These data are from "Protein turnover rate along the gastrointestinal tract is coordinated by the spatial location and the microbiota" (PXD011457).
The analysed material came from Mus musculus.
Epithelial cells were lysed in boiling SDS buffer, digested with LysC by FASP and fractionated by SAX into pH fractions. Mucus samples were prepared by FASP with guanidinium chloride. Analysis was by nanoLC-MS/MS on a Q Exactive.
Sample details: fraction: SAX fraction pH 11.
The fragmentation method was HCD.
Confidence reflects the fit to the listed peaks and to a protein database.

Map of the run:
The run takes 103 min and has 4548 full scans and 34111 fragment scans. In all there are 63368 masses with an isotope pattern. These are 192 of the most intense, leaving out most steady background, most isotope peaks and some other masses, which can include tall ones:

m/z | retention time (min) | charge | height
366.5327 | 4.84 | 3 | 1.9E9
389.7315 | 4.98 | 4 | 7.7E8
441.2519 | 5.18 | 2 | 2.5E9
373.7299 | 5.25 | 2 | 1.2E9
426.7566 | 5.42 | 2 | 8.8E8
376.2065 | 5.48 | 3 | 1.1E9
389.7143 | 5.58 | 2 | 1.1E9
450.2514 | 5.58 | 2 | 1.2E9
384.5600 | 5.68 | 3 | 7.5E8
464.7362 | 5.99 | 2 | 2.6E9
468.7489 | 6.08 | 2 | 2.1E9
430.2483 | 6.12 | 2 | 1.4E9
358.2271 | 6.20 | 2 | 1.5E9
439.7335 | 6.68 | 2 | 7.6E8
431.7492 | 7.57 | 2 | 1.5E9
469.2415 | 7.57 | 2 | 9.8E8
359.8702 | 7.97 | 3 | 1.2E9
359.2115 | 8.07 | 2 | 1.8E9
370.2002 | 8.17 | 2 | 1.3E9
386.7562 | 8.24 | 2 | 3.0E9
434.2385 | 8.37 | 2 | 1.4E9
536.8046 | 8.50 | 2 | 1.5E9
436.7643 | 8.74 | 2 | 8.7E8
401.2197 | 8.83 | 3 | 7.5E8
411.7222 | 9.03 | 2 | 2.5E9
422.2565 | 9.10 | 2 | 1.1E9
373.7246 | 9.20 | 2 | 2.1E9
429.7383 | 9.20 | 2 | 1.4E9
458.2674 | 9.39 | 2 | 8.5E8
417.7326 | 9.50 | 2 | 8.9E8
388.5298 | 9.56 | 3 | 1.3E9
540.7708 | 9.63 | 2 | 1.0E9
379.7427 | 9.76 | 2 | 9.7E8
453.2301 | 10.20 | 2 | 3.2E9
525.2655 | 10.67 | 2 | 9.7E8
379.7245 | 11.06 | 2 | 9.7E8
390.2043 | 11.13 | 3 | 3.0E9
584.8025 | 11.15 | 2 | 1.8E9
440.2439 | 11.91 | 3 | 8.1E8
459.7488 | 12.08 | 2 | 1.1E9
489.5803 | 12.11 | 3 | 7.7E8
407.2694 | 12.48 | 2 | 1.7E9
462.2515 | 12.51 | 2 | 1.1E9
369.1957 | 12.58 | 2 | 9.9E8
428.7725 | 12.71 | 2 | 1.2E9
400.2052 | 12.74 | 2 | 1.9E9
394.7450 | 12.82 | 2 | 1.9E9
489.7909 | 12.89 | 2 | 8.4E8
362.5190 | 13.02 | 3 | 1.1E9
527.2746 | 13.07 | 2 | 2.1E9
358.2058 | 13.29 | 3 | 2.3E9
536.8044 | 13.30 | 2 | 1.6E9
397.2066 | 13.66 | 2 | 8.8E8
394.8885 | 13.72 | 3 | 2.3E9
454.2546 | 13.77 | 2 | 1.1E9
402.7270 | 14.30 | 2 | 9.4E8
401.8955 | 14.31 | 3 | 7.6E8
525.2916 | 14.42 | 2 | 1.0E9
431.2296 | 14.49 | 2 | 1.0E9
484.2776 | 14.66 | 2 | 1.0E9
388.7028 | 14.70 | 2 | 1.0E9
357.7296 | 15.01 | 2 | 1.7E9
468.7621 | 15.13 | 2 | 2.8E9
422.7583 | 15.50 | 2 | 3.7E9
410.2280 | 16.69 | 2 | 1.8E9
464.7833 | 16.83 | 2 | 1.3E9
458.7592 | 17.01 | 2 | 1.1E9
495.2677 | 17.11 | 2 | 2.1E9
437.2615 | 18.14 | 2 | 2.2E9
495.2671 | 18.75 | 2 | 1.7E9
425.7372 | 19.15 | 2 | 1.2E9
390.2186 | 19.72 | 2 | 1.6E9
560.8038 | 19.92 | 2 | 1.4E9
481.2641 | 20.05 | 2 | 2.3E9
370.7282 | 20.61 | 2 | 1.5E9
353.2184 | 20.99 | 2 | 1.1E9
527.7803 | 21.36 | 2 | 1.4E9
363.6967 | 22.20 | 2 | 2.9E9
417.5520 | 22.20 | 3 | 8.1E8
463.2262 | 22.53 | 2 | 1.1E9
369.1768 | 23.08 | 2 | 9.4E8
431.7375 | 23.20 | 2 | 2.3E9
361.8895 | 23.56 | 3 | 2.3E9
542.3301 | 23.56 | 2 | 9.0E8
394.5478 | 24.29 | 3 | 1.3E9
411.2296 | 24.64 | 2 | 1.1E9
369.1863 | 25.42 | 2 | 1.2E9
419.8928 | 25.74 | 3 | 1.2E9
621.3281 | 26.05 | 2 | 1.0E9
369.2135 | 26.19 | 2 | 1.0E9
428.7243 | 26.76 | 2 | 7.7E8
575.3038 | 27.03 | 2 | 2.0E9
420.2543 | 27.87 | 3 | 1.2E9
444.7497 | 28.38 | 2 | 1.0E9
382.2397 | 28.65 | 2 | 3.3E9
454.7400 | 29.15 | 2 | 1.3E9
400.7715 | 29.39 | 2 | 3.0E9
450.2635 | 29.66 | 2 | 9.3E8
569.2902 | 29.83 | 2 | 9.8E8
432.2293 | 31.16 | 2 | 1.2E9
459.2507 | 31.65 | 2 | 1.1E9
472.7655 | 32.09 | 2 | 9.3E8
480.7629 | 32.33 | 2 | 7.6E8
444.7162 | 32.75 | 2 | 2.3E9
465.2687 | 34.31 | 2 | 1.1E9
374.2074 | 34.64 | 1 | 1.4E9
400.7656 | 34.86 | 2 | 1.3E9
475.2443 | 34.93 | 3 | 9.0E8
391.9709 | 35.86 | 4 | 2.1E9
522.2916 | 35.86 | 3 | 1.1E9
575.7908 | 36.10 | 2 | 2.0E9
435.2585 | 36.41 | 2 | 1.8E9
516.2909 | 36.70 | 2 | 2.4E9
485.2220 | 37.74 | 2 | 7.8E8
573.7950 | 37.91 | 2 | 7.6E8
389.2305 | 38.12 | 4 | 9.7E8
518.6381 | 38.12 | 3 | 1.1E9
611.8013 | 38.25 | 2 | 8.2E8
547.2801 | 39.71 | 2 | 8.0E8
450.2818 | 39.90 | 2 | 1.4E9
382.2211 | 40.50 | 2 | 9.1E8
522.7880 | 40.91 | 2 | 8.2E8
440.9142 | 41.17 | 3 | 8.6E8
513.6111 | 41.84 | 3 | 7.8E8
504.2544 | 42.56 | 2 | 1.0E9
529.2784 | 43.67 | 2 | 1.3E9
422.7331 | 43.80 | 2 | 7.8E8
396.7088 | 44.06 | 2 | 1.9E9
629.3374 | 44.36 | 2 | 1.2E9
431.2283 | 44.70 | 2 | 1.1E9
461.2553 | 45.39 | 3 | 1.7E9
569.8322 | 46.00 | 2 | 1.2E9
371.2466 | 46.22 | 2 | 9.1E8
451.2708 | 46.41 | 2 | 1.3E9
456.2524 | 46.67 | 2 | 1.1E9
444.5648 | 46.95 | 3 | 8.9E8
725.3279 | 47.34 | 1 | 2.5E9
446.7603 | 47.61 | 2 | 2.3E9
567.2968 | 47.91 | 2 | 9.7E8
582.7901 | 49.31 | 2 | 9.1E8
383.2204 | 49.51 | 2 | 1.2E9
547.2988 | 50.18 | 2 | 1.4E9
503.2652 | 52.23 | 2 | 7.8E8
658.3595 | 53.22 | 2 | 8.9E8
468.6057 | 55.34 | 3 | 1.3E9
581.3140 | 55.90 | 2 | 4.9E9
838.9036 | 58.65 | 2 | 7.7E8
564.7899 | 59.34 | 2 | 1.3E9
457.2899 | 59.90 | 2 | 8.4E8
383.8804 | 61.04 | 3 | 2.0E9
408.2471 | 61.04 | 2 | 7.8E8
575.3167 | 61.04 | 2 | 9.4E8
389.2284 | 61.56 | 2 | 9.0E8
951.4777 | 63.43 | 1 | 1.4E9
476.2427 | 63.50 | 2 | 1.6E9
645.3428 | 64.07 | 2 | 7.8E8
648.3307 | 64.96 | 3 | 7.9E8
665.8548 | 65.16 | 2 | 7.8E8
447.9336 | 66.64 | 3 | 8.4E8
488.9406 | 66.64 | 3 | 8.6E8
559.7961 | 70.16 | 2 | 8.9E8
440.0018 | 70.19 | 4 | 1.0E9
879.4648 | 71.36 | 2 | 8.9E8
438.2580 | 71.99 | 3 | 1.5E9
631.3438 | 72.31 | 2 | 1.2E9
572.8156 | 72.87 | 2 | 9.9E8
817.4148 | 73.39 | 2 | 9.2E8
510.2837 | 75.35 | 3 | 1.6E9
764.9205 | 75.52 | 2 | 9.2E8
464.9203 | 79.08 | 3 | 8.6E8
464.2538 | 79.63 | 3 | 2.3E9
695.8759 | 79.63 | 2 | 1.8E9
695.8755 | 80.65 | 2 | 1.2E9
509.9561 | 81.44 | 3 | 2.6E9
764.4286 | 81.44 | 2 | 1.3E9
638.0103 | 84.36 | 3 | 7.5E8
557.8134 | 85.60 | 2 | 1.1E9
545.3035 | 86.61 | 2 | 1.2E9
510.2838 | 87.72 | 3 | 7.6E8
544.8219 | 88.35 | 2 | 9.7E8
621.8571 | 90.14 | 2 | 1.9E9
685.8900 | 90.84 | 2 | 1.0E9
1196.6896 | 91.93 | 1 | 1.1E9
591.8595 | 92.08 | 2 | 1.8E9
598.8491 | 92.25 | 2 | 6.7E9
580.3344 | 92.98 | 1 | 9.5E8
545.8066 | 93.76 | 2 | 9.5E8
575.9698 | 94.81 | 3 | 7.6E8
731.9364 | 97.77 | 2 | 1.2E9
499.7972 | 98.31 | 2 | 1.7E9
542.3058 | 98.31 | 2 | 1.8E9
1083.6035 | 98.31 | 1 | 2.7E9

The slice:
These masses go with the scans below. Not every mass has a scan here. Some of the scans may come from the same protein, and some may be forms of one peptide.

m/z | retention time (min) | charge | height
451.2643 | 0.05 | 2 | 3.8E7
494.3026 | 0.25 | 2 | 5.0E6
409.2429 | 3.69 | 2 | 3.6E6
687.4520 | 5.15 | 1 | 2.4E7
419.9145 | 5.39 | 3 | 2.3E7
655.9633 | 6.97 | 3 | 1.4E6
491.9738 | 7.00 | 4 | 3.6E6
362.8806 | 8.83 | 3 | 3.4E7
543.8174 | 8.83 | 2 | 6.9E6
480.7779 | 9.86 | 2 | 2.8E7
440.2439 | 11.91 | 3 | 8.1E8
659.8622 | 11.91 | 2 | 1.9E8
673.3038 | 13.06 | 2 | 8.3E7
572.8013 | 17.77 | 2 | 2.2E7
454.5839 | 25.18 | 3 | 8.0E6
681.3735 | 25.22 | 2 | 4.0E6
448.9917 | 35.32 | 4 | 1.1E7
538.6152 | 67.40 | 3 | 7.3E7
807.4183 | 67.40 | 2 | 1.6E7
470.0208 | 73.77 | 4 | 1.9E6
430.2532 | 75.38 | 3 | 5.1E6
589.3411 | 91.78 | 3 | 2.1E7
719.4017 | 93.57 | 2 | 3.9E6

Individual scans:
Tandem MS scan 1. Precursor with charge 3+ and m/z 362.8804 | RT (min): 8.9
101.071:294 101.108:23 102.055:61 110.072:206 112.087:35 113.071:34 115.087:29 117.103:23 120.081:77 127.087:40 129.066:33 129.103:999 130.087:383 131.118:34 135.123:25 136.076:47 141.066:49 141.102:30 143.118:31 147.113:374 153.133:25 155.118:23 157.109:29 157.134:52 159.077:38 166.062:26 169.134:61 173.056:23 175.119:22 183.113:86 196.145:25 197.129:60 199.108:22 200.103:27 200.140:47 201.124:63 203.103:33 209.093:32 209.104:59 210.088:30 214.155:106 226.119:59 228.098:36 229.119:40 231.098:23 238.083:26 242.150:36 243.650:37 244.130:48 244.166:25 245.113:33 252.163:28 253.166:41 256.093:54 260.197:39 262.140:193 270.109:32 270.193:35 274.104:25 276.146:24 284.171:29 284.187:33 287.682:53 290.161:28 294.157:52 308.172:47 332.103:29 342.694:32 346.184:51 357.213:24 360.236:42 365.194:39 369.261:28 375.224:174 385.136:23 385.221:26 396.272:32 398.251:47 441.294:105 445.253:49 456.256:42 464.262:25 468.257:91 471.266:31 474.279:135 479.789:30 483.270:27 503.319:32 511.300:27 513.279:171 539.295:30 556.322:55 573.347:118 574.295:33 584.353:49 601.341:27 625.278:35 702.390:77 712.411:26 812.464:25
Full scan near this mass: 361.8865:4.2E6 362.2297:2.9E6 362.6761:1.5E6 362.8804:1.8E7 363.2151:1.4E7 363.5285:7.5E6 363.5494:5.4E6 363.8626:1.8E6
Fragment ions: y1 +K at 147.113; y2 +D at 262.140; y3 +L at 375.224; y4 +K at 503.319; y4^2 at 252.163; y5^2 +A at 287.682; y8^2 +LRD at 479.789; b1 +[Carbamidomethyl]-A at 129.066; b2 +L at 242.150; b3 +R at 398.251; b4 +D at 513.279; b6 +AK at 712.411; y1-H2O at 129.103; y1-NH3 at 130.087; y2-H2O at 244.130; y2-NH3 at 245.113; y3-H2O at 357.213; y4-NH3^2 at 243.650; a1 at 101.071; a2 at 214.155; int(LRD) at 385.221; int(LRDA) at 456.256; int(RDAK) at 471.266; Imm-K at 101.108; Imm-R-NH3 at 112.087
Rank 1: [Carbamidomethyl]-ALRDAKLDK (85%)
Protein: Heat shock cognate 71 kDa protein (Hspa8, P63017) (or a close relative)

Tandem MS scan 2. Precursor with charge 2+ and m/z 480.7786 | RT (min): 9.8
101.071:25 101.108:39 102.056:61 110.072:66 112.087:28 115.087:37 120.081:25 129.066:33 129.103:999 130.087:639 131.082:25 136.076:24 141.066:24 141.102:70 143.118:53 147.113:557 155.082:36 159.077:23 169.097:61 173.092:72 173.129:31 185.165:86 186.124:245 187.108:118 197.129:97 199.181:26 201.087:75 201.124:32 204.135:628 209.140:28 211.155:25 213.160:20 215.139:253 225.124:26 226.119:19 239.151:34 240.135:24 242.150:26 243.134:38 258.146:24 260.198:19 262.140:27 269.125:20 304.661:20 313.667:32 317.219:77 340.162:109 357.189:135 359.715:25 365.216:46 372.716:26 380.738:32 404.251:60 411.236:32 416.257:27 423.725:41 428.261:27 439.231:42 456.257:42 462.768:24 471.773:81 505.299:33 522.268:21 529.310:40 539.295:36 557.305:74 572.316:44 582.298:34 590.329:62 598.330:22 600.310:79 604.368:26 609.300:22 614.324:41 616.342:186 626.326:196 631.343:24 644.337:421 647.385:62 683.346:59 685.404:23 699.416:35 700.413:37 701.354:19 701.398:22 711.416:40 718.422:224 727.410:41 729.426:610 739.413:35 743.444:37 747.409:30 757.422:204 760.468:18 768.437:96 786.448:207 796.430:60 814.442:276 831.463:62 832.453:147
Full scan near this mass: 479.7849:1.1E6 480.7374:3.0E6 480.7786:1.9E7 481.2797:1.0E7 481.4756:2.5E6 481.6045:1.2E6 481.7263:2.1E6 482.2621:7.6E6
Fragment ions: y1 +K at 147.113; y2 +L at 260.198; y3 +G at 317.219; y4 +S at 404.251; y6 +SR at 647.385; y7 +A at 718.422; y7^2 at 359.715; y8^2 +L at 416.257; b2 +EL at 243.134; b5 +ASR at 557.305; b6 +S at 644.337; b7 +G at 701.354; b8 +L at 814.442; y1-H2O at 129.103; y1-NH3 at 130.087; y7-H2O at 700.413; y7-NH3 at 701.398; b2-H2O at 225.124; b5-H2O at 539.295; b6-H2O at 626.326; b6-H2O^2 at 313.667; b7-H2O at 683.346; b8-H2O at 796.430; a1 at 102.056; a2 at 215.139; a5 at 529.310; a6 at 616.342; a8 at 786.448; precursor-H2O^2 at 471.773; int(SGL-H2O) at 240.135; int(SGL) at 258.146; int(LASR) at 428.261; Imm-K at 101.108; Imm-R-NH3 at 112.087
Rank 1: ELASRSGLK (99%)
Protein: Adenylate kinase isoenzyme 6 (Ak6, Q8VCP8)

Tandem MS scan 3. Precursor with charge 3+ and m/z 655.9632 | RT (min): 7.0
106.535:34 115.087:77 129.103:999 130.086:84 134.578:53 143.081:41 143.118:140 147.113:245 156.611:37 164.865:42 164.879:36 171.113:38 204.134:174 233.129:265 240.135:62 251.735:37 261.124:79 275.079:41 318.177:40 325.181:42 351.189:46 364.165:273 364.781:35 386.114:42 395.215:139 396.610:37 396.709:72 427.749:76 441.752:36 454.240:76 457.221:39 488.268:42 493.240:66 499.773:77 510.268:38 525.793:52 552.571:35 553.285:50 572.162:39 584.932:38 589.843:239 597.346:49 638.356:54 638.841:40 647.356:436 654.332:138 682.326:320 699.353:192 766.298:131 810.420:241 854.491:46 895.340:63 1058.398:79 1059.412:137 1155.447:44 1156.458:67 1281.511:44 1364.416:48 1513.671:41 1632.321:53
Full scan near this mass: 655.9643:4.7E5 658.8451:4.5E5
Fragment ions: y1 +K at 147.113; y2 +G at 204.134; y3 +C[Carbamidomethyl] at 364.165; y6 +C[Carbamidomethyl]NQ at 766.298; y7 +E at 895.340; y8 +Y at 1058.398; y9 +P at 1155.447; b3 +RTH at 395.215; b5 +TG at 553.285; b6 +E at 682.326; b7 +K at 810.420; b8^2 +P at 454.240; y1-H2O at 129.103; y1-NH3 at 130.086; b7-H2O^2 at 396.709; a6 at 654.332; y9 M+1 at 1156.458
Rank 1: RTHTGEKPYEC[Carbamidomethyl]NQC[Carbamidomethyl]GK picked at isotope +1 (99%)
Protein: Zinc finger protein 182 (Znf182, Q6P560) (or a close relative)

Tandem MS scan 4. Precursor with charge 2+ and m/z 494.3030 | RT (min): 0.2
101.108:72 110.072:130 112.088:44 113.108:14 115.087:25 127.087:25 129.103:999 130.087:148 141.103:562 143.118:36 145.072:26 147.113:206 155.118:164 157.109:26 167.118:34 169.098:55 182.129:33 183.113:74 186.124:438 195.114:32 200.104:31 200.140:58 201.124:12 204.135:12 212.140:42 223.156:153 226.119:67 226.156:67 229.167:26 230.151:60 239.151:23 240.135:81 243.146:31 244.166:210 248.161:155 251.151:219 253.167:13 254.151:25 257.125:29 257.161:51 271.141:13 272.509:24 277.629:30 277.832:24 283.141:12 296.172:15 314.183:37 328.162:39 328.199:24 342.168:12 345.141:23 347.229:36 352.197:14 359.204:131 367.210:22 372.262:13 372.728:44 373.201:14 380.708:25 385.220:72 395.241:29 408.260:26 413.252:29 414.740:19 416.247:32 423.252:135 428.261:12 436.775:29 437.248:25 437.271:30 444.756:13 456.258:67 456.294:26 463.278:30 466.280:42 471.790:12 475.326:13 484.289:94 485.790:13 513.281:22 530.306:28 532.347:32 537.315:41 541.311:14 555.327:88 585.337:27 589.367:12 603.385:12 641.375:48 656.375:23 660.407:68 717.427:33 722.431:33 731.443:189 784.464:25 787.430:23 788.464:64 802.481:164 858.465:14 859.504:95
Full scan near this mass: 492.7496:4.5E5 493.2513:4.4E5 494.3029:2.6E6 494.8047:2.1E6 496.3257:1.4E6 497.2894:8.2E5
Fragment ions: y1 +K at 147.113; y2 +T at 248.161; y3 +V at 347.229; y4 +K at 475.326; y5 +G at 532.347; y6 +A at 603.385; y7 +G at 660.407; y8 +A at 731.443; y9 +A at 802.481; b1 +[Carbamidomethyl]-K at 186.124; b2 +A at 257.161; b3 +A at 328.199; b4 +G at 385.220; b5 +A at 456.258; b6 +G at 513.281; b7 +K at 641.375; y1-H2O at 129.103; y1-NH3 at 130.087; y2-H2O at 230.151; y9-H2O at 784.464; b2-H2O at 239.151; b2-NH3 at 240.135; b4-H2O at 367.210; b8-H2O at 722.431; a2 at 229.167; a5 at 428.261; precursor-NH3^2 at 485.790; int(AAG) at 200.104; int(AGAG) at 257.125; int(AAGA) at 271.141; int(GAGK) at 314.183; Imm-K at 101.108
Rank 1: [Carbamidomethyl]-KAAGAGKVTK (70%); K[Carbamidomethyl]AAGAGKVTK (20%)
The peaks do not settle the modification site.
Protein: Elongation factor 1-alpha 1 (Eef1a1, P10126)

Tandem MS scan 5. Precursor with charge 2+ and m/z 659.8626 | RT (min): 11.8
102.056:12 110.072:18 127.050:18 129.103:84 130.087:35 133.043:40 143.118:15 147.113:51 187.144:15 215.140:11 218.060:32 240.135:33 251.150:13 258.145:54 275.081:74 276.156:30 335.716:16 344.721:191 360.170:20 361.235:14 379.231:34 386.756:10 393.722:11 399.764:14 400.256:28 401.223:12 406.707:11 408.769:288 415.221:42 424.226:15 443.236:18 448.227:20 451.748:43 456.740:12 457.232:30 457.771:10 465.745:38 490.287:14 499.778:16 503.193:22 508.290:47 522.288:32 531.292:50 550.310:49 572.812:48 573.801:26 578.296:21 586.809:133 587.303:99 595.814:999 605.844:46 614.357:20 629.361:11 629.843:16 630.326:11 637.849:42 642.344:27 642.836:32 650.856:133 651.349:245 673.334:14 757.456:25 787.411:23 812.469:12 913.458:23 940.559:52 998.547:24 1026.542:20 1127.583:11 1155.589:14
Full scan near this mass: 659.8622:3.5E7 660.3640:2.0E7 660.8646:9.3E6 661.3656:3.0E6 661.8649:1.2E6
Fragment ions: y1 +K at 147.113; y2 +E at 276.156; y4 +TI at 490.287; y6^2 +K[Trimethyl]R at 408.769; b2 +C[Carbamidomethyl]G at 218.060; b3 +G at 275.081; b5 +ID at 503.193; b6 +K[Trimethyl] at 673.334; b7^2 +R at 415.221; b8^2 +T at 465.745; b9^2 +I at 522.288; b10^2 +E at 586.809; y1-H2O at 129.103; y1-NH3 at 130.087; y2-H2O at 258.145; y5-NH3 at 629.361; y6-H2O^2 at 399.764; y6-NH3^2 at 400.256; y7-NH3^2 at 457.771; b7-NH3^2 at 406.707; b8-NH3 at 913.458; b8-H2O^2 at 456.740; b8-NH3^2 at 457.232; b9-NH3 at 1026.542; b10-NH3 at 1155.589; b10-NH3^2 at 578.296; a1 at 133.043; precursor-H2O^2 at 650.856; precursor-NH3^2 at 651.349; Imm-E at 102.056
Rank 1: C[Carbamidomethyl]GGIDK[Trimethyl]RTIEK (90%)
Protein: Elongation factor 1-alpha 1 (Eef1a1, P10126) (or a close relative)

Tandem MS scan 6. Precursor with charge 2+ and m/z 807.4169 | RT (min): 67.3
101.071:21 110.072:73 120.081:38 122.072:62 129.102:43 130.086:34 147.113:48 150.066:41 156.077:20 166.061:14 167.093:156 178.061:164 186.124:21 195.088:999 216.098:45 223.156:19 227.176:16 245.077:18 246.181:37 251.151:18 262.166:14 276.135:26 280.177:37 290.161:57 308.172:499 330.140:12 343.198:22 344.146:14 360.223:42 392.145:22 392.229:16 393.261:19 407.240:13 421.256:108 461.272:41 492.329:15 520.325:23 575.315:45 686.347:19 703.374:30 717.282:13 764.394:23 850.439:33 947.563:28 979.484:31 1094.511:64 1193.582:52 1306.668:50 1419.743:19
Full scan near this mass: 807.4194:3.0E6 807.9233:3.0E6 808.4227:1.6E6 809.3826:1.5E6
Fragment ions: y1 +K at 147.113; y2 +V at 246.181; y3 +N at 360.223; y4 +T at 461.272; y5 +N at 575.315; y6 +Q at 703.374; y7 +F at 850.439; y8 +E at 979.484; y9 +D at 1094.511; y10 +V at 1193.582; y11 +L at 1306.668; y12 +I at 1419.743; b2 +GH at 195.088; b3 +I at 308.172; b4 +L at 421.256; b5 +V at 520.325; b7 +DE at 764.394; y1-H2O at 129.102; y1-NH3 at 130.086; y3-NH3 at 343.198; y6-NH3 at 686.347; b3-H2O at 290.161; a2 at 167.093; a3 at 280.177; a4 at 393.261; a5 at 492.329; int(NT) at 216.098; int(HI-CO) at 223.156; int(IL) at 227.176; int(DE) at 245.077; int(HI) at 251.151; int(FQ) at 276.135; int(NTN) at 330.140; int(VDE) at 344.146; int(DEF) at 392.145; Imm-Q at 101.071; Imm-H at 110.072; Imm-F at 120.081
Rank 1: GHILVDEFQNTNVK (99%)
Protein: Glutathione reductase, mitochondrial (Gsr, P47791)

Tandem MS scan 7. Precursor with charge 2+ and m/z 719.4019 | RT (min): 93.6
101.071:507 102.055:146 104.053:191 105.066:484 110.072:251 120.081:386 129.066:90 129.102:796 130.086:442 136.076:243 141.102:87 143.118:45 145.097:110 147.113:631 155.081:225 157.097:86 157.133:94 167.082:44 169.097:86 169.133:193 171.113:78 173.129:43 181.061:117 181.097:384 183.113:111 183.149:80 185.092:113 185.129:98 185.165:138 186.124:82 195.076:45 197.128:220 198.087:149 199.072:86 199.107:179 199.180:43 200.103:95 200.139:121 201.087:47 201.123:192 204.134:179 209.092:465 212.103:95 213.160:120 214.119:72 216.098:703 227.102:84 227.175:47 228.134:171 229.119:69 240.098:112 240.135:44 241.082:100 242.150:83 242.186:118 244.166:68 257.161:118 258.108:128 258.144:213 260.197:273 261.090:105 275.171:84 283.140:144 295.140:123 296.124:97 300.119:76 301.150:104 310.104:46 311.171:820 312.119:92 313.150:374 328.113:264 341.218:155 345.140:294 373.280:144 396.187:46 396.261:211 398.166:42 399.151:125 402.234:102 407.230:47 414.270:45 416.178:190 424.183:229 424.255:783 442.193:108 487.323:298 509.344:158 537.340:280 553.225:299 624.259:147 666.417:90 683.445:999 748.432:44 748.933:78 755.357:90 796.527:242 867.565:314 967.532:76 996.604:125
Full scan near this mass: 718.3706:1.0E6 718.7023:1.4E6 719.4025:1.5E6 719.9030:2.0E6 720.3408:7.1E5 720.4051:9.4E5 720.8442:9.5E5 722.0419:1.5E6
Fragment ions: y1 +K at 147.113; y2 +L at 260.197; y3 +L at 373.280; y4 +N at 487.323; y6 +PV at 683.445; y7 +L at 796.527; y8 +A at 867.565; y9 +E at 996.604; b2 +EP at 227.102; b4 +SQ at 442.193; b7 +EAL at 755.357; y1-H2O at 129.102; y1-NH3 at 130.086; y2-H2O at 242.186; y6-NH3 at 666.417; b2-H2O at 209.092; b3-H2O at 296.124; b4-H2O at 424.183; b5-H2O at 553.225; b6-H2O at 624.259; a1 at 102.055; a2 at 199.107; int(PSQ-H2O) at 295.140; int(PVN) at 311.171; int(PSQ) at 313.150; int(NLL) at 341.218; int(SQE) at 345.140; int(SQEA) at 416.178; int(LPVN) at 424.255; int(PVNLL) at 537.340; Imm-Q at 101.071
Rank 1: EPSQEALPVNLLK (99%)
Protein: Potassium channel tetramerisation domain containing 14 (Kctd14, A0A0U1RNG7)

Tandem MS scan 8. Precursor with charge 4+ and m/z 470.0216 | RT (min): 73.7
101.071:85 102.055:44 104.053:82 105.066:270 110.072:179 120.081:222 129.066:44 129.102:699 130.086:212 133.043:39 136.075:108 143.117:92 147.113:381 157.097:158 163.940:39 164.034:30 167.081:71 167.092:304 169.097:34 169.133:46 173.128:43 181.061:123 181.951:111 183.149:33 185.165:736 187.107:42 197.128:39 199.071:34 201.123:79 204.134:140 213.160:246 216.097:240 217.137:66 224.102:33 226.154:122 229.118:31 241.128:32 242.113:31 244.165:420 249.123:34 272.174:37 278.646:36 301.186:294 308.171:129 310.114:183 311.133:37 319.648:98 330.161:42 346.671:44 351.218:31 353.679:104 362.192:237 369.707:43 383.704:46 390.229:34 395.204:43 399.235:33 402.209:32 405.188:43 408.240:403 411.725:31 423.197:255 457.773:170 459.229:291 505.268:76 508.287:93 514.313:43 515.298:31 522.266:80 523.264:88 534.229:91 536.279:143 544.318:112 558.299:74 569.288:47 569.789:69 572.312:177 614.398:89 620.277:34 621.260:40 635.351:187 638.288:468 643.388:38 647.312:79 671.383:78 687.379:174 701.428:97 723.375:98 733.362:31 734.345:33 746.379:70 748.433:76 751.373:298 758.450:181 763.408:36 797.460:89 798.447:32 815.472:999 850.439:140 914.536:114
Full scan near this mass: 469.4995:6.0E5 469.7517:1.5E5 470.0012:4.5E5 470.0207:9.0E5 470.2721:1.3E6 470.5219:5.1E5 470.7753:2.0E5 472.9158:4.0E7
Fragment ions: y1 +K at 147.113; y2 +P at 244.165; y5 +TRI at 614.398; y6 +S at 701.428; y6^2 at 351.218; y7 +G at 758.450; y8 +G at 815.472; y8^2 at 408.240; y9 +V at 914.536; y9^2 at 457.773; y10^2 +L at 514.313; b2 +SQ at 216.097; b4 +IH[Carbamidomethyl] at 523.264; b5 +D at 638.288; b5^2 at 319.648; b6 +I at 751.373; b7 +V at 850.439; y1-H2O at 129.102; y1-NH3 at 130.086; y2-H2O at 226.154; y8-H2O at 797.460; y8-NH3 at 798.447; y8-H2O^2 at 399.235; b2-NH3 at 199.071; b5-H2O at 620.277; b5-NH3 at 621.260; b5-NH3^2 at 311.133; b6-H2O at 733.362; b6-NH3 at 734.345; a3 at 301.186; a6 at 723.375; int(VG) at 157.097; int(IV-CO) at 185.165; int(DI-CO) at 201.123; int(IV) at 213.160; int(DI) at 229.118; int(IH[Carbamidomethyl]) at 308.171; int(H[Carbamidomethyl]D) at 310.114; int(GSTR) at 402.209; int(IH[Carbamidomethyl]D) at 423.197; int(H[Carbamidomethyl]DIV) at 522.266; int(IH[Carbamidomethyl]DI) at 536.279; Imm-Q at 101.071; Imm-H at 110.072
Rank 1: SQIH[Carbamidomethyl]DIVLVGGSTRIPK (55%); [Carbamidomethyl]-SQIHDIVLVGGSTRIPK (15%)
The peaks do not settle the modification site.
Protein: Heat shock cognate 71 kDa protein (Hspa8, P63017), if the peptide is right

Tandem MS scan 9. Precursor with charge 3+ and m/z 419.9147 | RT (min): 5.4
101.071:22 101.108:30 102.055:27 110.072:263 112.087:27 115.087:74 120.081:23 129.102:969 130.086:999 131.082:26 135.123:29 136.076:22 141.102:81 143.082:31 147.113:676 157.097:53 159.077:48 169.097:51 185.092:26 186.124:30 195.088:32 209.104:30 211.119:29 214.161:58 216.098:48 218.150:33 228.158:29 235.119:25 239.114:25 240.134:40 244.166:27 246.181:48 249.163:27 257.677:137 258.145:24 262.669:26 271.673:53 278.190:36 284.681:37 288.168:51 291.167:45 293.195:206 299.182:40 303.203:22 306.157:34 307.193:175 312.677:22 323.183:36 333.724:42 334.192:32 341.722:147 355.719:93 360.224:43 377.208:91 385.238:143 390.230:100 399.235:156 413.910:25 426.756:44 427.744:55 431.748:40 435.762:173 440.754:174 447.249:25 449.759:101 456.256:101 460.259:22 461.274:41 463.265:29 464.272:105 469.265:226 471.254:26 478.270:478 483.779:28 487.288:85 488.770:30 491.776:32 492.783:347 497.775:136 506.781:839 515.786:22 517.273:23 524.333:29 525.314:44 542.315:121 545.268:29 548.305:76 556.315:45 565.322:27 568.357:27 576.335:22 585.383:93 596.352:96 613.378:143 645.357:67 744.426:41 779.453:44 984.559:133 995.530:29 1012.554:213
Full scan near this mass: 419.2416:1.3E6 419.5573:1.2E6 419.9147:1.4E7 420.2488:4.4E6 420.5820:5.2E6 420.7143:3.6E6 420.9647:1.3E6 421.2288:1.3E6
Fragment ions: y1 +K at 147.113; y2 +V at 246.181; y3 +G at 303.203; y4 +G at 360.224; y5 +T at 461.274; y6 +S at 548.305; y7 +P at 645.357; y7^2 at 323.183; b2 +AA at 143.082; b3 +R at 299.182; b4^2 +K[Dimethyl] at 228.158; b5^2 +S at 271.673; b6 +A at 613.378; b6^2 at 307.193; b7^2 +P at 355.719; b8^2 +S at 399.235; b9^2 +T at 449.759; b10^2 +G at 478.270; b11 +G at 1012.554; b11^2 at 506.781; b12^2 +V at 556.315; y1-H2O at 129.102; y1-NH3 at 130.086; b5-H2O at 524.333; b5-NH3 at 525.314; b5-H2O^2 at 262.669; b6-NH3 at 596.352; b8-H2O at 779.453; b8-H2O^2 at 390.230; b9-H2O^2 at 440.754; b10-H2O^2 at 469.265; b11-NH3 at 995.530; b11-H2O^2 at 497.775; a2 at 115.087; a6 at 585.383; a11 at 984.559; precursor-H2O^3 at 413.910; int(SA-CO) at 131.082; int(AP-CO) at 141.102; int(GV) at 157.097; int(SA) at 159.077; int(AP) at 169.097; int(PS) at 185.092; int(TGG) at 216.098; int(K[Dimethyl]S) at 244.166; Imm-K at 101.108; Imm-R-NH3 at 112.087
Rank 1: AARK[Dimethyl]SAPSTGGVK (80%); AAR[Dimethyl]KSAPSTGGVK (5%)
The peaks do not settle the modification site.
Protein: Histone H3.3 (H3-3a, P84244)

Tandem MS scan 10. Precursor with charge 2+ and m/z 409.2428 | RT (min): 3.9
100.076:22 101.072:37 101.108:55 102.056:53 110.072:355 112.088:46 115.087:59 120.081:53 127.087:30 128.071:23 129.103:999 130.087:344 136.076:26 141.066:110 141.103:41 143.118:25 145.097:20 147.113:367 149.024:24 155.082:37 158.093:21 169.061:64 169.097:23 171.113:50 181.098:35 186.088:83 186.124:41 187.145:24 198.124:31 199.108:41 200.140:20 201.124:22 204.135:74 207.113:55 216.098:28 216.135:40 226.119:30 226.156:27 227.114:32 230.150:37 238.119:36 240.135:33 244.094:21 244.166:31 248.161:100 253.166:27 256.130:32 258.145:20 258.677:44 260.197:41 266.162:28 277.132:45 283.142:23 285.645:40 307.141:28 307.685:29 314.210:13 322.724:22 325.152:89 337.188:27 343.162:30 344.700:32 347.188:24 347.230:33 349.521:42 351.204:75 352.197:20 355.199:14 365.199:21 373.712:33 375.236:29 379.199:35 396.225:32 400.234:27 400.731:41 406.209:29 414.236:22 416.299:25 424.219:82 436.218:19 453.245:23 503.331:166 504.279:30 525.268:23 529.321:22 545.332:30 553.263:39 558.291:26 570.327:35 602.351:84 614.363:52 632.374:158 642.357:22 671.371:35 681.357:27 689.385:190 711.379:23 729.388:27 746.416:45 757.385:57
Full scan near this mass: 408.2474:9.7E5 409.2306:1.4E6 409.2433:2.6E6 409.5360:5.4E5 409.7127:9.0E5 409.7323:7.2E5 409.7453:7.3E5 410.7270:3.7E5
Fragment ions: y1 +K at 147.113; y2 +T at 248.161; y3 +V at 347.230; y5 +PT at 545.332; y6 +G at 602.351; y7 +S at 689.385; b2 +KS at 216.135; b6 at 570.327; b7 +T at 671.371; y1-H2O at 129.103; y1-NH3 at 130.087; y2-H2O at 230.150; b2-H2O at 198.124; b2-NH3 at 199.108; b3-NH3 at 256.130; b4-H2O at 352.197; b5-H2O at 453.245; a1 at 101.108; precursor-H2O^2 at 400.234; precursor-NH3^2 at 400.731; int(SGPT) at 343.162; int(GPTV) at 355.199
Rank 1: KSGPTVTK (99%)
Protein: Probable ATP-dependent RNA helicase DDX46 (Ddx46, Q569Z5)
Likely co-fragmented peptide: ANESRLK, charge 2, m/z 409.23; its peaks: b2 at 186.088; y2 at 260.197; y3 at 416.299; y4 at 503.331; y5 at 632.374; y6 at 746.416

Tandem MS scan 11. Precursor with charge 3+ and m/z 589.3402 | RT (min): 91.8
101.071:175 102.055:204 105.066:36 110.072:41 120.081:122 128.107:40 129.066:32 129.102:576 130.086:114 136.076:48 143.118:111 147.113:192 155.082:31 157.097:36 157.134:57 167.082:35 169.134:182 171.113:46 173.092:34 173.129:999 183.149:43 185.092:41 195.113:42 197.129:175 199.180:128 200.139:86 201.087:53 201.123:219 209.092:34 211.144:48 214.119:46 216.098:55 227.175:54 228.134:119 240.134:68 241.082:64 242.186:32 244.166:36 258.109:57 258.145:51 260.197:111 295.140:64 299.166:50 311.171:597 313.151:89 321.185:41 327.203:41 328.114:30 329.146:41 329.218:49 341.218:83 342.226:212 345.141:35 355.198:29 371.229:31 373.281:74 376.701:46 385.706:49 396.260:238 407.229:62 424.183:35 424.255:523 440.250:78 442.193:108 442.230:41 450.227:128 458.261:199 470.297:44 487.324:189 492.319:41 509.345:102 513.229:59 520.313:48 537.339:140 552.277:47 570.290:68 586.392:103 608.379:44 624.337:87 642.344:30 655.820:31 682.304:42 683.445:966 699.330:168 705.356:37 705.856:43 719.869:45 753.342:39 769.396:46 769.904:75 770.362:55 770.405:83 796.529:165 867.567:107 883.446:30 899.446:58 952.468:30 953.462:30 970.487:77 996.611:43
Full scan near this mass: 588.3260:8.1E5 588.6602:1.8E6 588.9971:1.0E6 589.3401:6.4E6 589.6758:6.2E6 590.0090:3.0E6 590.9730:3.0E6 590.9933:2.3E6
Relative to scan 7, the neutral mass is about 328.21 Da heavier. Shared peaks include scan 7's y1, y2, y3, y4, y6, y7, y8 and y9. Shifted by that mass: that scan's b4 to 770.405 (b7 here).
Fragment ions: y1 +K at 147.113; y2 +L at 260.197; y3 +L at 373.281; y4 +N at 487.324; y4^2 at 244.166; y5 +V at 586.392; y6 +P at 683.445; y6^2 at 342.226; y7 +L at 796.529; y8 +A at 867.567; y9 +E at 996.611; b2 +SL at 201.123; b3 +K at 329.218; b4 +E at 458.261; b6 +PS at 642.344; b7 +Q at 770.405; b7^2 at 385.706; b8 +E at 899.446; b8^2 at 450.227; b9 +A at 970.487; y1-H2O at 129.102; y1-NH3 at 130.086; y2-H2O at 242.186; y4-NH3 at 470.297; b4-H2O at 440.250; b6-H2O at 624.337; b7-H2O^2 at 376.701; b9-H2O at 952.468; b9-NH3 at 953.462; a2 at 173.129; int(PS-CO) at 157.097; int(PS-H2O) at 167.082; int(PV-CO) at 169.134; int(EA-CO) at 173.092; int(LP-CO) at 183.149; int(PS) at 185.092; int(PV) at 197.129; int(LL-CO) at 199.180; int(NL-CO) at 200.139; int(EA) at 201.087; int(LP) at 211.144; int(VN) at 214.119; int(SQ) at 216.098; int(LL) at 227.175; int(NL) at 228.134; int(KE-H2O) at 240.134; int(QE) at 258.109; int(KE) at 258.145; int(PSQ-H2O) at 295.140; int(PVN) at 311.171; int(PSQ) at 313.151; int(VNL) at 327.203; int(QEA) at 329.146; int(NLL) at 341.218; int(SQE) at 345.141; int(KEP) at 355.198; int(LKE) at 371.229; int(LPVN) at 424.255; int(EPSQ) at 442.193; int(KEPS) at 442.230; int(PSQEA) at 513.229; int(PVNLL) at 537.339; Imm-Q at 101.071; Imm-E at 102.055
Rank 1: SLKEPSQEALPVNLLK (99%)
Protein: Potassium channel tetramerisation domain containing 14 (Kctd14, A0A0U1RNG7)

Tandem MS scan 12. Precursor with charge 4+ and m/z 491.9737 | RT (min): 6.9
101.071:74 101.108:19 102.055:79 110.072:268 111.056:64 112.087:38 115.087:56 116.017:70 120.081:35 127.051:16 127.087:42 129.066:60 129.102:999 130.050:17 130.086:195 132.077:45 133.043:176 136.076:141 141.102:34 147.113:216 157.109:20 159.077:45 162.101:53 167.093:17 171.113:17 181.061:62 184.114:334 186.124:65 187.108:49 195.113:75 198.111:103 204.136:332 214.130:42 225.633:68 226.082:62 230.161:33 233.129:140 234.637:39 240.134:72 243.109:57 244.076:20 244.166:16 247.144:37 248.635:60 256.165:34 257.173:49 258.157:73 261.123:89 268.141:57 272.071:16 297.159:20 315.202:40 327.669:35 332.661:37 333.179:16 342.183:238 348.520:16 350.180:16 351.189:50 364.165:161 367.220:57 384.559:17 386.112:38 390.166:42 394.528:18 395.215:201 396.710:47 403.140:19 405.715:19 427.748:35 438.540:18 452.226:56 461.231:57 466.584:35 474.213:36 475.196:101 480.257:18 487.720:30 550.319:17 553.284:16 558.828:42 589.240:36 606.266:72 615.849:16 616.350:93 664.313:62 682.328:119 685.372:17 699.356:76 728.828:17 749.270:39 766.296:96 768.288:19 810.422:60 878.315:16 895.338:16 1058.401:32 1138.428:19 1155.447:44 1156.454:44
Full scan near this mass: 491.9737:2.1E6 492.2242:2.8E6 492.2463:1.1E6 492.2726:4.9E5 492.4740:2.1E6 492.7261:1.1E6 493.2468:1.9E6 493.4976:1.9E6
Fragment ions: y1 +K at 147.113; y2 +G at 204.136; y3 +C[Carbamidomethyl] at 364.165; y5 +NQ at 606.266; y6 +C[Carbamidomethyl] at 766.296; y7 +E at 895.338; y8 +Y at 1058.401; y9 +P at 1155.447; b2 +RT at 258.157; b3 +H at 395.215; b3^2 at 198.111; b4^2 +T at 248.635; b5 +G at 553.284; b6 +E at 682.328; b7 +K at 810.422; b7^2 at 405.715; y1-H2O at 129.102; y1-NH3 at 130.086; y2-H2O at 186.124; y2-NH3 at 187.108; y4-H2O at 474.213; y4-NH3 at 475.196; y5-NH3 at 589.240; y6-NH3 at 749.270; y7-NH3 at 878.315; y9-NH3 at 1138.428; b5-H2O^2 at 268.141; b6-H2O at 664.313; b6-H2O^2 at 332.661; b7-H2O^2 at 396.710; a2 at 230.161; a3 at 367.220; precursor-NH3^4 at 487.720; int(PYE) at 390.166; int(C[Carbamidomethyl]NQ) at 403.140; Imm-Q at 101.071; Imm-K at 101.108; Imm-E at 102.055; Imm-H at 110.072; Imm-R-NH3 at 112.087; Imm-C(cam) at 133.043; Imm-Y at 136.076; y9 M+1 at 1156.454
Rank 1: RTHTGEKPYEC[Carbamidomethyl]NQC[Carbamidomethyl]GK (99%)
Protein: Zinc finger protein 182 (Znf182, Q6P560) (or a close relative)

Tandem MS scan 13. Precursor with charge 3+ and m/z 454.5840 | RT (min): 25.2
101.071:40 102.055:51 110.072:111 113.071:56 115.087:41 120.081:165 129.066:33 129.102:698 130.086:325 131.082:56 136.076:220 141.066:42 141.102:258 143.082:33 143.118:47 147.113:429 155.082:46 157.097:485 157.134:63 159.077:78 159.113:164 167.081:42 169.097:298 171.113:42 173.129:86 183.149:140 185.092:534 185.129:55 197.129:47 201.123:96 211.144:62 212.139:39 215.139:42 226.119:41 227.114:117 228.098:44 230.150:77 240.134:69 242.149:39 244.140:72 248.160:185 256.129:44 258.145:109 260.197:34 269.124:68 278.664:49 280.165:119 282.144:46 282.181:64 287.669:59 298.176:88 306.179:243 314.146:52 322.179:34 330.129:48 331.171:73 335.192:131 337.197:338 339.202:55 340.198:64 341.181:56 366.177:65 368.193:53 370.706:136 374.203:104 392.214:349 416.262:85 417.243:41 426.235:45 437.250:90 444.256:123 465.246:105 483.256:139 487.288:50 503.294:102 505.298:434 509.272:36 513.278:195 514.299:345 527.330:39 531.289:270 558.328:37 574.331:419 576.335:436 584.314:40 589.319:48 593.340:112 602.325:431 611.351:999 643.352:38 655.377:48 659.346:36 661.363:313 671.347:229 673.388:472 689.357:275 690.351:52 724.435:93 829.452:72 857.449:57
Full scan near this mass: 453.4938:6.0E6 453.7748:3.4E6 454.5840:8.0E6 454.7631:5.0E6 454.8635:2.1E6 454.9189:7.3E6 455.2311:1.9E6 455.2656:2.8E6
Fragment ions: y1 +K at 147.113; y2 +T at 248.160; y3 +S at 335.192; y4 +G at 392.214; y5 +L at 505.298; y6 +A at 576.335; y7 +P at 673.388; y7^2 at 337.197; b2 +SR at 244.140; b3 +S at 331.171; b4 +L at 444.256; b5 +S at 531.289; b6 +A at 602.325; b7 +S at 689.357; b9 +PA at 857.449; y1-H2O at 129.102; y1-NH3 at 130.086; y2-H2O at 230.150; y4-H2O at 374.203; y5-H2O at 487.288; y6-H2O at 558.328; y7-H2O at 655.377; b2-NH3 at 227.114; b3-NH3 at 314.146; b5-H2O at 513.278; b6-H2O at 584.314; b7-H2O at 671.347; a4 at 416.262; a5 at 503.294; a6 at 574.331; a7 at 661.363; a9 at 829.452; int(LGS-H2O) at 240.134; int(ALG) at 242.149; int(ASP) at 256.129; int(LGS) at 258.145; int(PAL) at 282.181; int(PALG) at 339.202; int(PALGS) at 426.235
Rank 1: SRSLSASPALGSTK (99%)
Protein: NAD kinase (Nadk, P58058)

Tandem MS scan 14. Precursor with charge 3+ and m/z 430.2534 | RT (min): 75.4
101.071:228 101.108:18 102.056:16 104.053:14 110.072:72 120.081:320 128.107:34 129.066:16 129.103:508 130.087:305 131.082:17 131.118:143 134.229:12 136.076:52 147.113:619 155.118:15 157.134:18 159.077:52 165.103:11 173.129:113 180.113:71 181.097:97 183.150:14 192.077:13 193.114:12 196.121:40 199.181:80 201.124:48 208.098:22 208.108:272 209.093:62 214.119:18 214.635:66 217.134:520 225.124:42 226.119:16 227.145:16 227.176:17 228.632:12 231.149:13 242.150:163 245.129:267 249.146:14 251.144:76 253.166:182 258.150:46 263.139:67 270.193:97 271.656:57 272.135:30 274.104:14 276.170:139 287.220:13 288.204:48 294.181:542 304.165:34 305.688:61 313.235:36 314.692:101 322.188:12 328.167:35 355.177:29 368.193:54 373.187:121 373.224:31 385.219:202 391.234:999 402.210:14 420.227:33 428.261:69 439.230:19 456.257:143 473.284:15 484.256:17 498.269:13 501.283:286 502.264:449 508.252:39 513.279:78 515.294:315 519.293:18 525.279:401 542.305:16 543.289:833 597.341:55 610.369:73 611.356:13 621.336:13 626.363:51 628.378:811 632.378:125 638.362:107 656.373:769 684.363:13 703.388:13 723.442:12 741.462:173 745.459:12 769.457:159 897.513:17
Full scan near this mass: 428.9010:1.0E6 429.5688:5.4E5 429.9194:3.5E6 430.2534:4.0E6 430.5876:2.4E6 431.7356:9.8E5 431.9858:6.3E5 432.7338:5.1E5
Fragment ions: y1 +K at 147.113; y2 +F at 294.181; y3 +P at 391.234; y3^2 at 196.121; y4 +Q at 519.293; y5 +L at 632.378; y6 +L at 745.459; b2 +IR at 270.193; b3 +D at 385.219; b3^2 at 193.114; b4 +A at 456.257; b4^2 at 228.632; b5 +S at 543.289; b6 +L at 656.373; b7 +L at 769.457; b8 +Q at 897.513; y1-H2O at 129.103; y1-NH3 at 130.087; y2-H2O at 276.170; y3-H2O at 373.224; y4-H2O at 501.283; y4-NH3 at 502.264; b2-NH3 at 253.166; b3-NH3 at 368.193; b4-NH3 at 439.230; b5-H2O at 525.279; b6-H2O at 638.362; a4 at 428.261; a5 at 515.294; a6 at 628.378; a7 at 741.462; int(AS-CO) at 131.082; int(AS) at 159.077; int(SL-CO) at 173.129; int(LL-CO) at 199.181; int(SL) at 201.124; int(PF-CO) at 217.134; int(QP) at 226.119; int(LL) at 227.176; int(LQ) at 242.150; int(PF) at 245.129; int(RD) at 272.135; int(DAS) at 274.104; int(QPF) at 373.187; Imm-Q at 101.071; Imm-K at 101.108; Imm-F at 120.081
Rank 1: IRDASLLQPFK picked at isotope +1 (99%)
Protein: NAD kinase (Nadk, P58058)

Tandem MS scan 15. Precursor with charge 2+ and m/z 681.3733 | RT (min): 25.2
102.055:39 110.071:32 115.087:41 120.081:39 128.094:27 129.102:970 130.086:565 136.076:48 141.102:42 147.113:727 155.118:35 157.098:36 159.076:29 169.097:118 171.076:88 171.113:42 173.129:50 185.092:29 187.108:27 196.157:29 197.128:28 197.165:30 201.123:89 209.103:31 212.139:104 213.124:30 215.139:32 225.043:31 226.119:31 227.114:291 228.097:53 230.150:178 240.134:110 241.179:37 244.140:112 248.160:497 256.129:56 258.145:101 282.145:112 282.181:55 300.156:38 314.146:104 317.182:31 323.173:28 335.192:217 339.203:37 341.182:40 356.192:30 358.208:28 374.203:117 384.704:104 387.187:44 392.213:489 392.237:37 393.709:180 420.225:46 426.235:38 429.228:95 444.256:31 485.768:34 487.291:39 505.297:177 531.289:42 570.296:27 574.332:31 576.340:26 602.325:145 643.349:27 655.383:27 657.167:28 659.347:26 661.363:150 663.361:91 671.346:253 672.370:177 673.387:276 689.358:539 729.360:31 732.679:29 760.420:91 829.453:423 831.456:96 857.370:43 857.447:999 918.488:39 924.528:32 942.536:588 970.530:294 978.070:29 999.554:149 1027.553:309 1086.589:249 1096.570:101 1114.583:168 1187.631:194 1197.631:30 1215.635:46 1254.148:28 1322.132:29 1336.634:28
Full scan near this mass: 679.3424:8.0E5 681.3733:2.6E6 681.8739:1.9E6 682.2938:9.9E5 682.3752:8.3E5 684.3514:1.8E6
Same neutral mass as scan 13, in a different charge state and at about the same time. The peaks in common include that scan's b9, y1, y2, y3, y4, y5, y6 and y7.
Fragment ions: y1 +K at 147.113; y2 +T at 248.160; y3 +S at 335.192; y4 +G at 392.213; y5 +L at 505.297; y6 +A at 576.340; y7 +P at 673.387; y8 +S at 760.420; y9 +A at 831.456; y10 +S at 918.488; b2 +SR at 244.140; b4 +SL at 444.256; b5 +S at 531.289; b6 +A at 602.325; b7 +S at 689.358; b8^2 +P at 393.709; b9 +A at 857.447; b9^2 at 429.228; b10 +L at 970.530; b10^2 at 485.768; b11 +G at 1027.553; b12 +S at 1114.583; b13 +T at 1215.635; y1-H2O at 129.102; y1-NH3 at 130.086; y2-H2O at 230.150; y3-H2O at 317.182; y4-H2O at 374.203; y5-H2O at 487.291; y7-H2O at 655.383; b2-NH3 at 227.114; b3-NH3 at 314.146; b7-H2O at 671.346; b8-H2O^2 at 384.704; b9-H2O^2 at 420.225; b12-H2O at 1096.570; b13-H2O at 1197.631; a6 at 574.332; a7 at 661.363; a9 at 829.453; a10 at 942.536; a11 at 999.554; a12 at 1086.589; a13 at 1187.631; precursor-H2O^2 at 672.370; int(PA-CO) at 141.102; int(SP-CO) at 157.098; int(SA) at 159.076; int(PA) at 169.097; int(LG) at 171.113; int(SL-CO) at 173.129; int(SP) at 185.092; int(SL) at 201.123; int(LGS-H2O) at 240.134; int(ASP) at 256.129; int(LGS) at 258.145; int(PAL) at 282.181; int(PALG) at 339.203; int(PALGS) at 426.235
Rank 1: SRSLSASPALGSTK (99%)
Protein: NAD kinase (Nadk, P58058)

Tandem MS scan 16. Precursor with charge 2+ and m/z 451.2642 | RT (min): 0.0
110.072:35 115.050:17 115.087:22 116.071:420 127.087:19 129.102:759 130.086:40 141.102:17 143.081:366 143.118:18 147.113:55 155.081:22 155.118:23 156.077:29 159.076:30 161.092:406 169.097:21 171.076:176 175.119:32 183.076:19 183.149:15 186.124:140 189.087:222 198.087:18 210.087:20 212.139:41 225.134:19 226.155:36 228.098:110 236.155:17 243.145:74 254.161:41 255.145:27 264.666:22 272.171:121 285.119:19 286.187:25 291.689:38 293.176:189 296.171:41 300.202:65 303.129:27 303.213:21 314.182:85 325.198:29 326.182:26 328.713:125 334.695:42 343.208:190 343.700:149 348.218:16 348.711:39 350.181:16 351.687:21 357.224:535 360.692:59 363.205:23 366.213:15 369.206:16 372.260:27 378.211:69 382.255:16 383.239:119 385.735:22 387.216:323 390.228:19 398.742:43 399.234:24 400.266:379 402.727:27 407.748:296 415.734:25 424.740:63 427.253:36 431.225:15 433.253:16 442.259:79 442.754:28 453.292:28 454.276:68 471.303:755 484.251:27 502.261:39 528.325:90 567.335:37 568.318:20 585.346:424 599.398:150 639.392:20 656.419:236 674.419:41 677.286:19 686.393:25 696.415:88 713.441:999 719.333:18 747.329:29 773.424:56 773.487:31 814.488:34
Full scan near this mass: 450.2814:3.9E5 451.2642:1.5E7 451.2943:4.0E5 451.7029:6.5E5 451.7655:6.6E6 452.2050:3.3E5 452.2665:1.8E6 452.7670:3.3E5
Fragment ions: y1 +K at 147.113; y2 +R at 303.213; y3 +P at 400.266; y4 +A at 471.303; y4^2 at 236.155; y5 +K at 599.398; y5^2 at 300.202; y6 +G at 656.419; y6^2 at 328.713; y7 +G at 713.441; y7^2 at 357.224; y8 +T at 814.488; y8^2 at 407.748; b2 +ST at 189.087; b4 +GG at 303.129; b5 +K at 431.225; b6 +A at 502.261; b8^2 +PR at 378.211; y1-H2O at 129.102; y1-NH3 at 130.086; y2-NH3 at 286.187; y3-H2O at 382.255; y3-NH3 at 383.239; y4-H2O at 453.292; y4-NH3 at 454.276; y5-NH3^2 at 291.689; y6-NH3 at 639.392; y7-NH3 at 696.415; y7-NH3^2 at 348.711; y8-H2O^2 at 398.742; y8-NH3^2 at 399.234; b2-H2O at 171.076; b3-H2O at 228.098; b4-H2O at 285.119; b6-H2O at 484.251; b8-H2O^2 at 369.206; a2 at 161.092; precursor-H2O^2 at 442.259; precursor-NH3^2 at 442.754; int(GG) at 115.050; int(AP-CO) at 141.102; int(TG) at 159.076; int(AP) at 169.097; int(GK) at 186.124; int(GGK) at 243.145; int(PR) at 254.161; int(GGKA) at 314.182; int(APR) at 325.198
Rank 1: STGGKAPRK (99%)
Protein: Histone H3.3 (H3-3a, P84244) (or a close relative)

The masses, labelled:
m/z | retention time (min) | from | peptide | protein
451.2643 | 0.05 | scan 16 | STGGKAPRK | H3-3a (or a close relative)
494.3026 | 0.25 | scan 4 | [Carbamidomethyl]-KAAGAGKVTK (site uncertain) | Eef1a1
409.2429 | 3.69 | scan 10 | KSGPTVTK | Ddx46
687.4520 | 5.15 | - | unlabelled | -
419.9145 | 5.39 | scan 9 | AARK[Dimethyl]SAPSTGGVK (site uncertain) | H3-3a
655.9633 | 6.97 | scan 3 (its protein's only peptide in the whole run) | RTHTGEKPYEC[Carbamidomethyl]NQC[Carbamidomethyl]GK picked at isotope +1 | Znf182 (or a close relative) (rests on one peptide)
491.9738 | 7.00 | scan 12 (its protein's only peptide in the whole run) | RTHTGEKPYEC[Carbamidomethyl]NQC[Carbamidomethyl]GK | Znf182 (or a close relative) (rests on one peptide)
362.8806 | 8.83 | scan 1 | [Carbamidomethyl]-ALRDAKLDK | Hspa8 (or a close relative)
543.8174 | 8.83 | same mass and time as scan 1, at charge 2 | [Carbamidomethyl]-ALRDAKLDK | Hspa8 (or a close relative)
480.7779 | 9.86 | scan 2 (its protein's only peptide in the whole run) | ELASRSGLK | Ak6 (rests on one peptide)
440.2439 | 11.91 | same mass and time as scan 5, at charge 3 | C[Carbamidomethyl]GGIDK[Trimethyl]RTIEK | Eef1a1 (or a close relative)
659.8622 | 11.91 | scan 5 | C[Carbamidomethyl]GGIDK[Trimethyl]RTIEK | Eef1a1 (or a close relative)
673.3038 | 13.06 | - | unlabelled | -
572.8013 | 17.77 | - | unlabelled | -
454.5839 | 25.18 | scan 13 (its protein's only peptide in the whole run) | SRSLSASPALGSTK | Nadk (rests on one peptide)
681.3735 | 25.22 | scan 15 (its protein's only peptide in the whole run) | SRSLSASPALGSTK | Nadk (rests on one peptide)
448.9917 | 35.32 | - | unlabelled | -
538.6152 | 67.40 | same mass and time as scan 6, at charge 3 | GHILVDEFQNTNVK | Gsr
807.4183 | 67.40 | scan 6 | GHILVDEFQNTNVK | Gsr
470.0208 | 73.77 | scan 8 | SQIH[Carbamidomethyl]DIVLVGGSTRIPK (uncertain) | Hspa8, if the peptide is right
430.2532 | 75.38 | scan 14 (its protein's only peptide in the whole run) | IRDASLLQPFK picked at isotope +1 | Nadk (rests on one peptide)
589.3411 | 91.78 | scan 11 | SLKEPSQEALPVNLLK | Kctd14
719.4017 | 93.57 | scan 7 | EPSQEALPVNLLK | Kctd14

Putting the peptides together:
- Scans 4 and 5: 2 peptides of Elongation factor 1-alpha 1 (Eef1a1, P10126). These scans cover residues 31-41 and 444-453 of its 462 residues. 1 of the peptides could also come from a close relative.
- Scans 7 and 11: 2 peptides of Potassium channel tetramerisation domain containing 14 (Kctd14, A0A0U1RNG7). These scans cover residues 41-56 of its 287 residues.
- Scans 9 and 16: 2 peptides of Histone H3.3 (H3-3a, P84244). These scans cover residues 11-19 and 25-37 of its 136 residues. 1 of the peptides could also come from a close relative.
- Scans 13, 14 and 15: 2 peptides of NAD kinase (Nadk, P58058). These scans cover residues 44-57 and 113-123 of its 439 residues.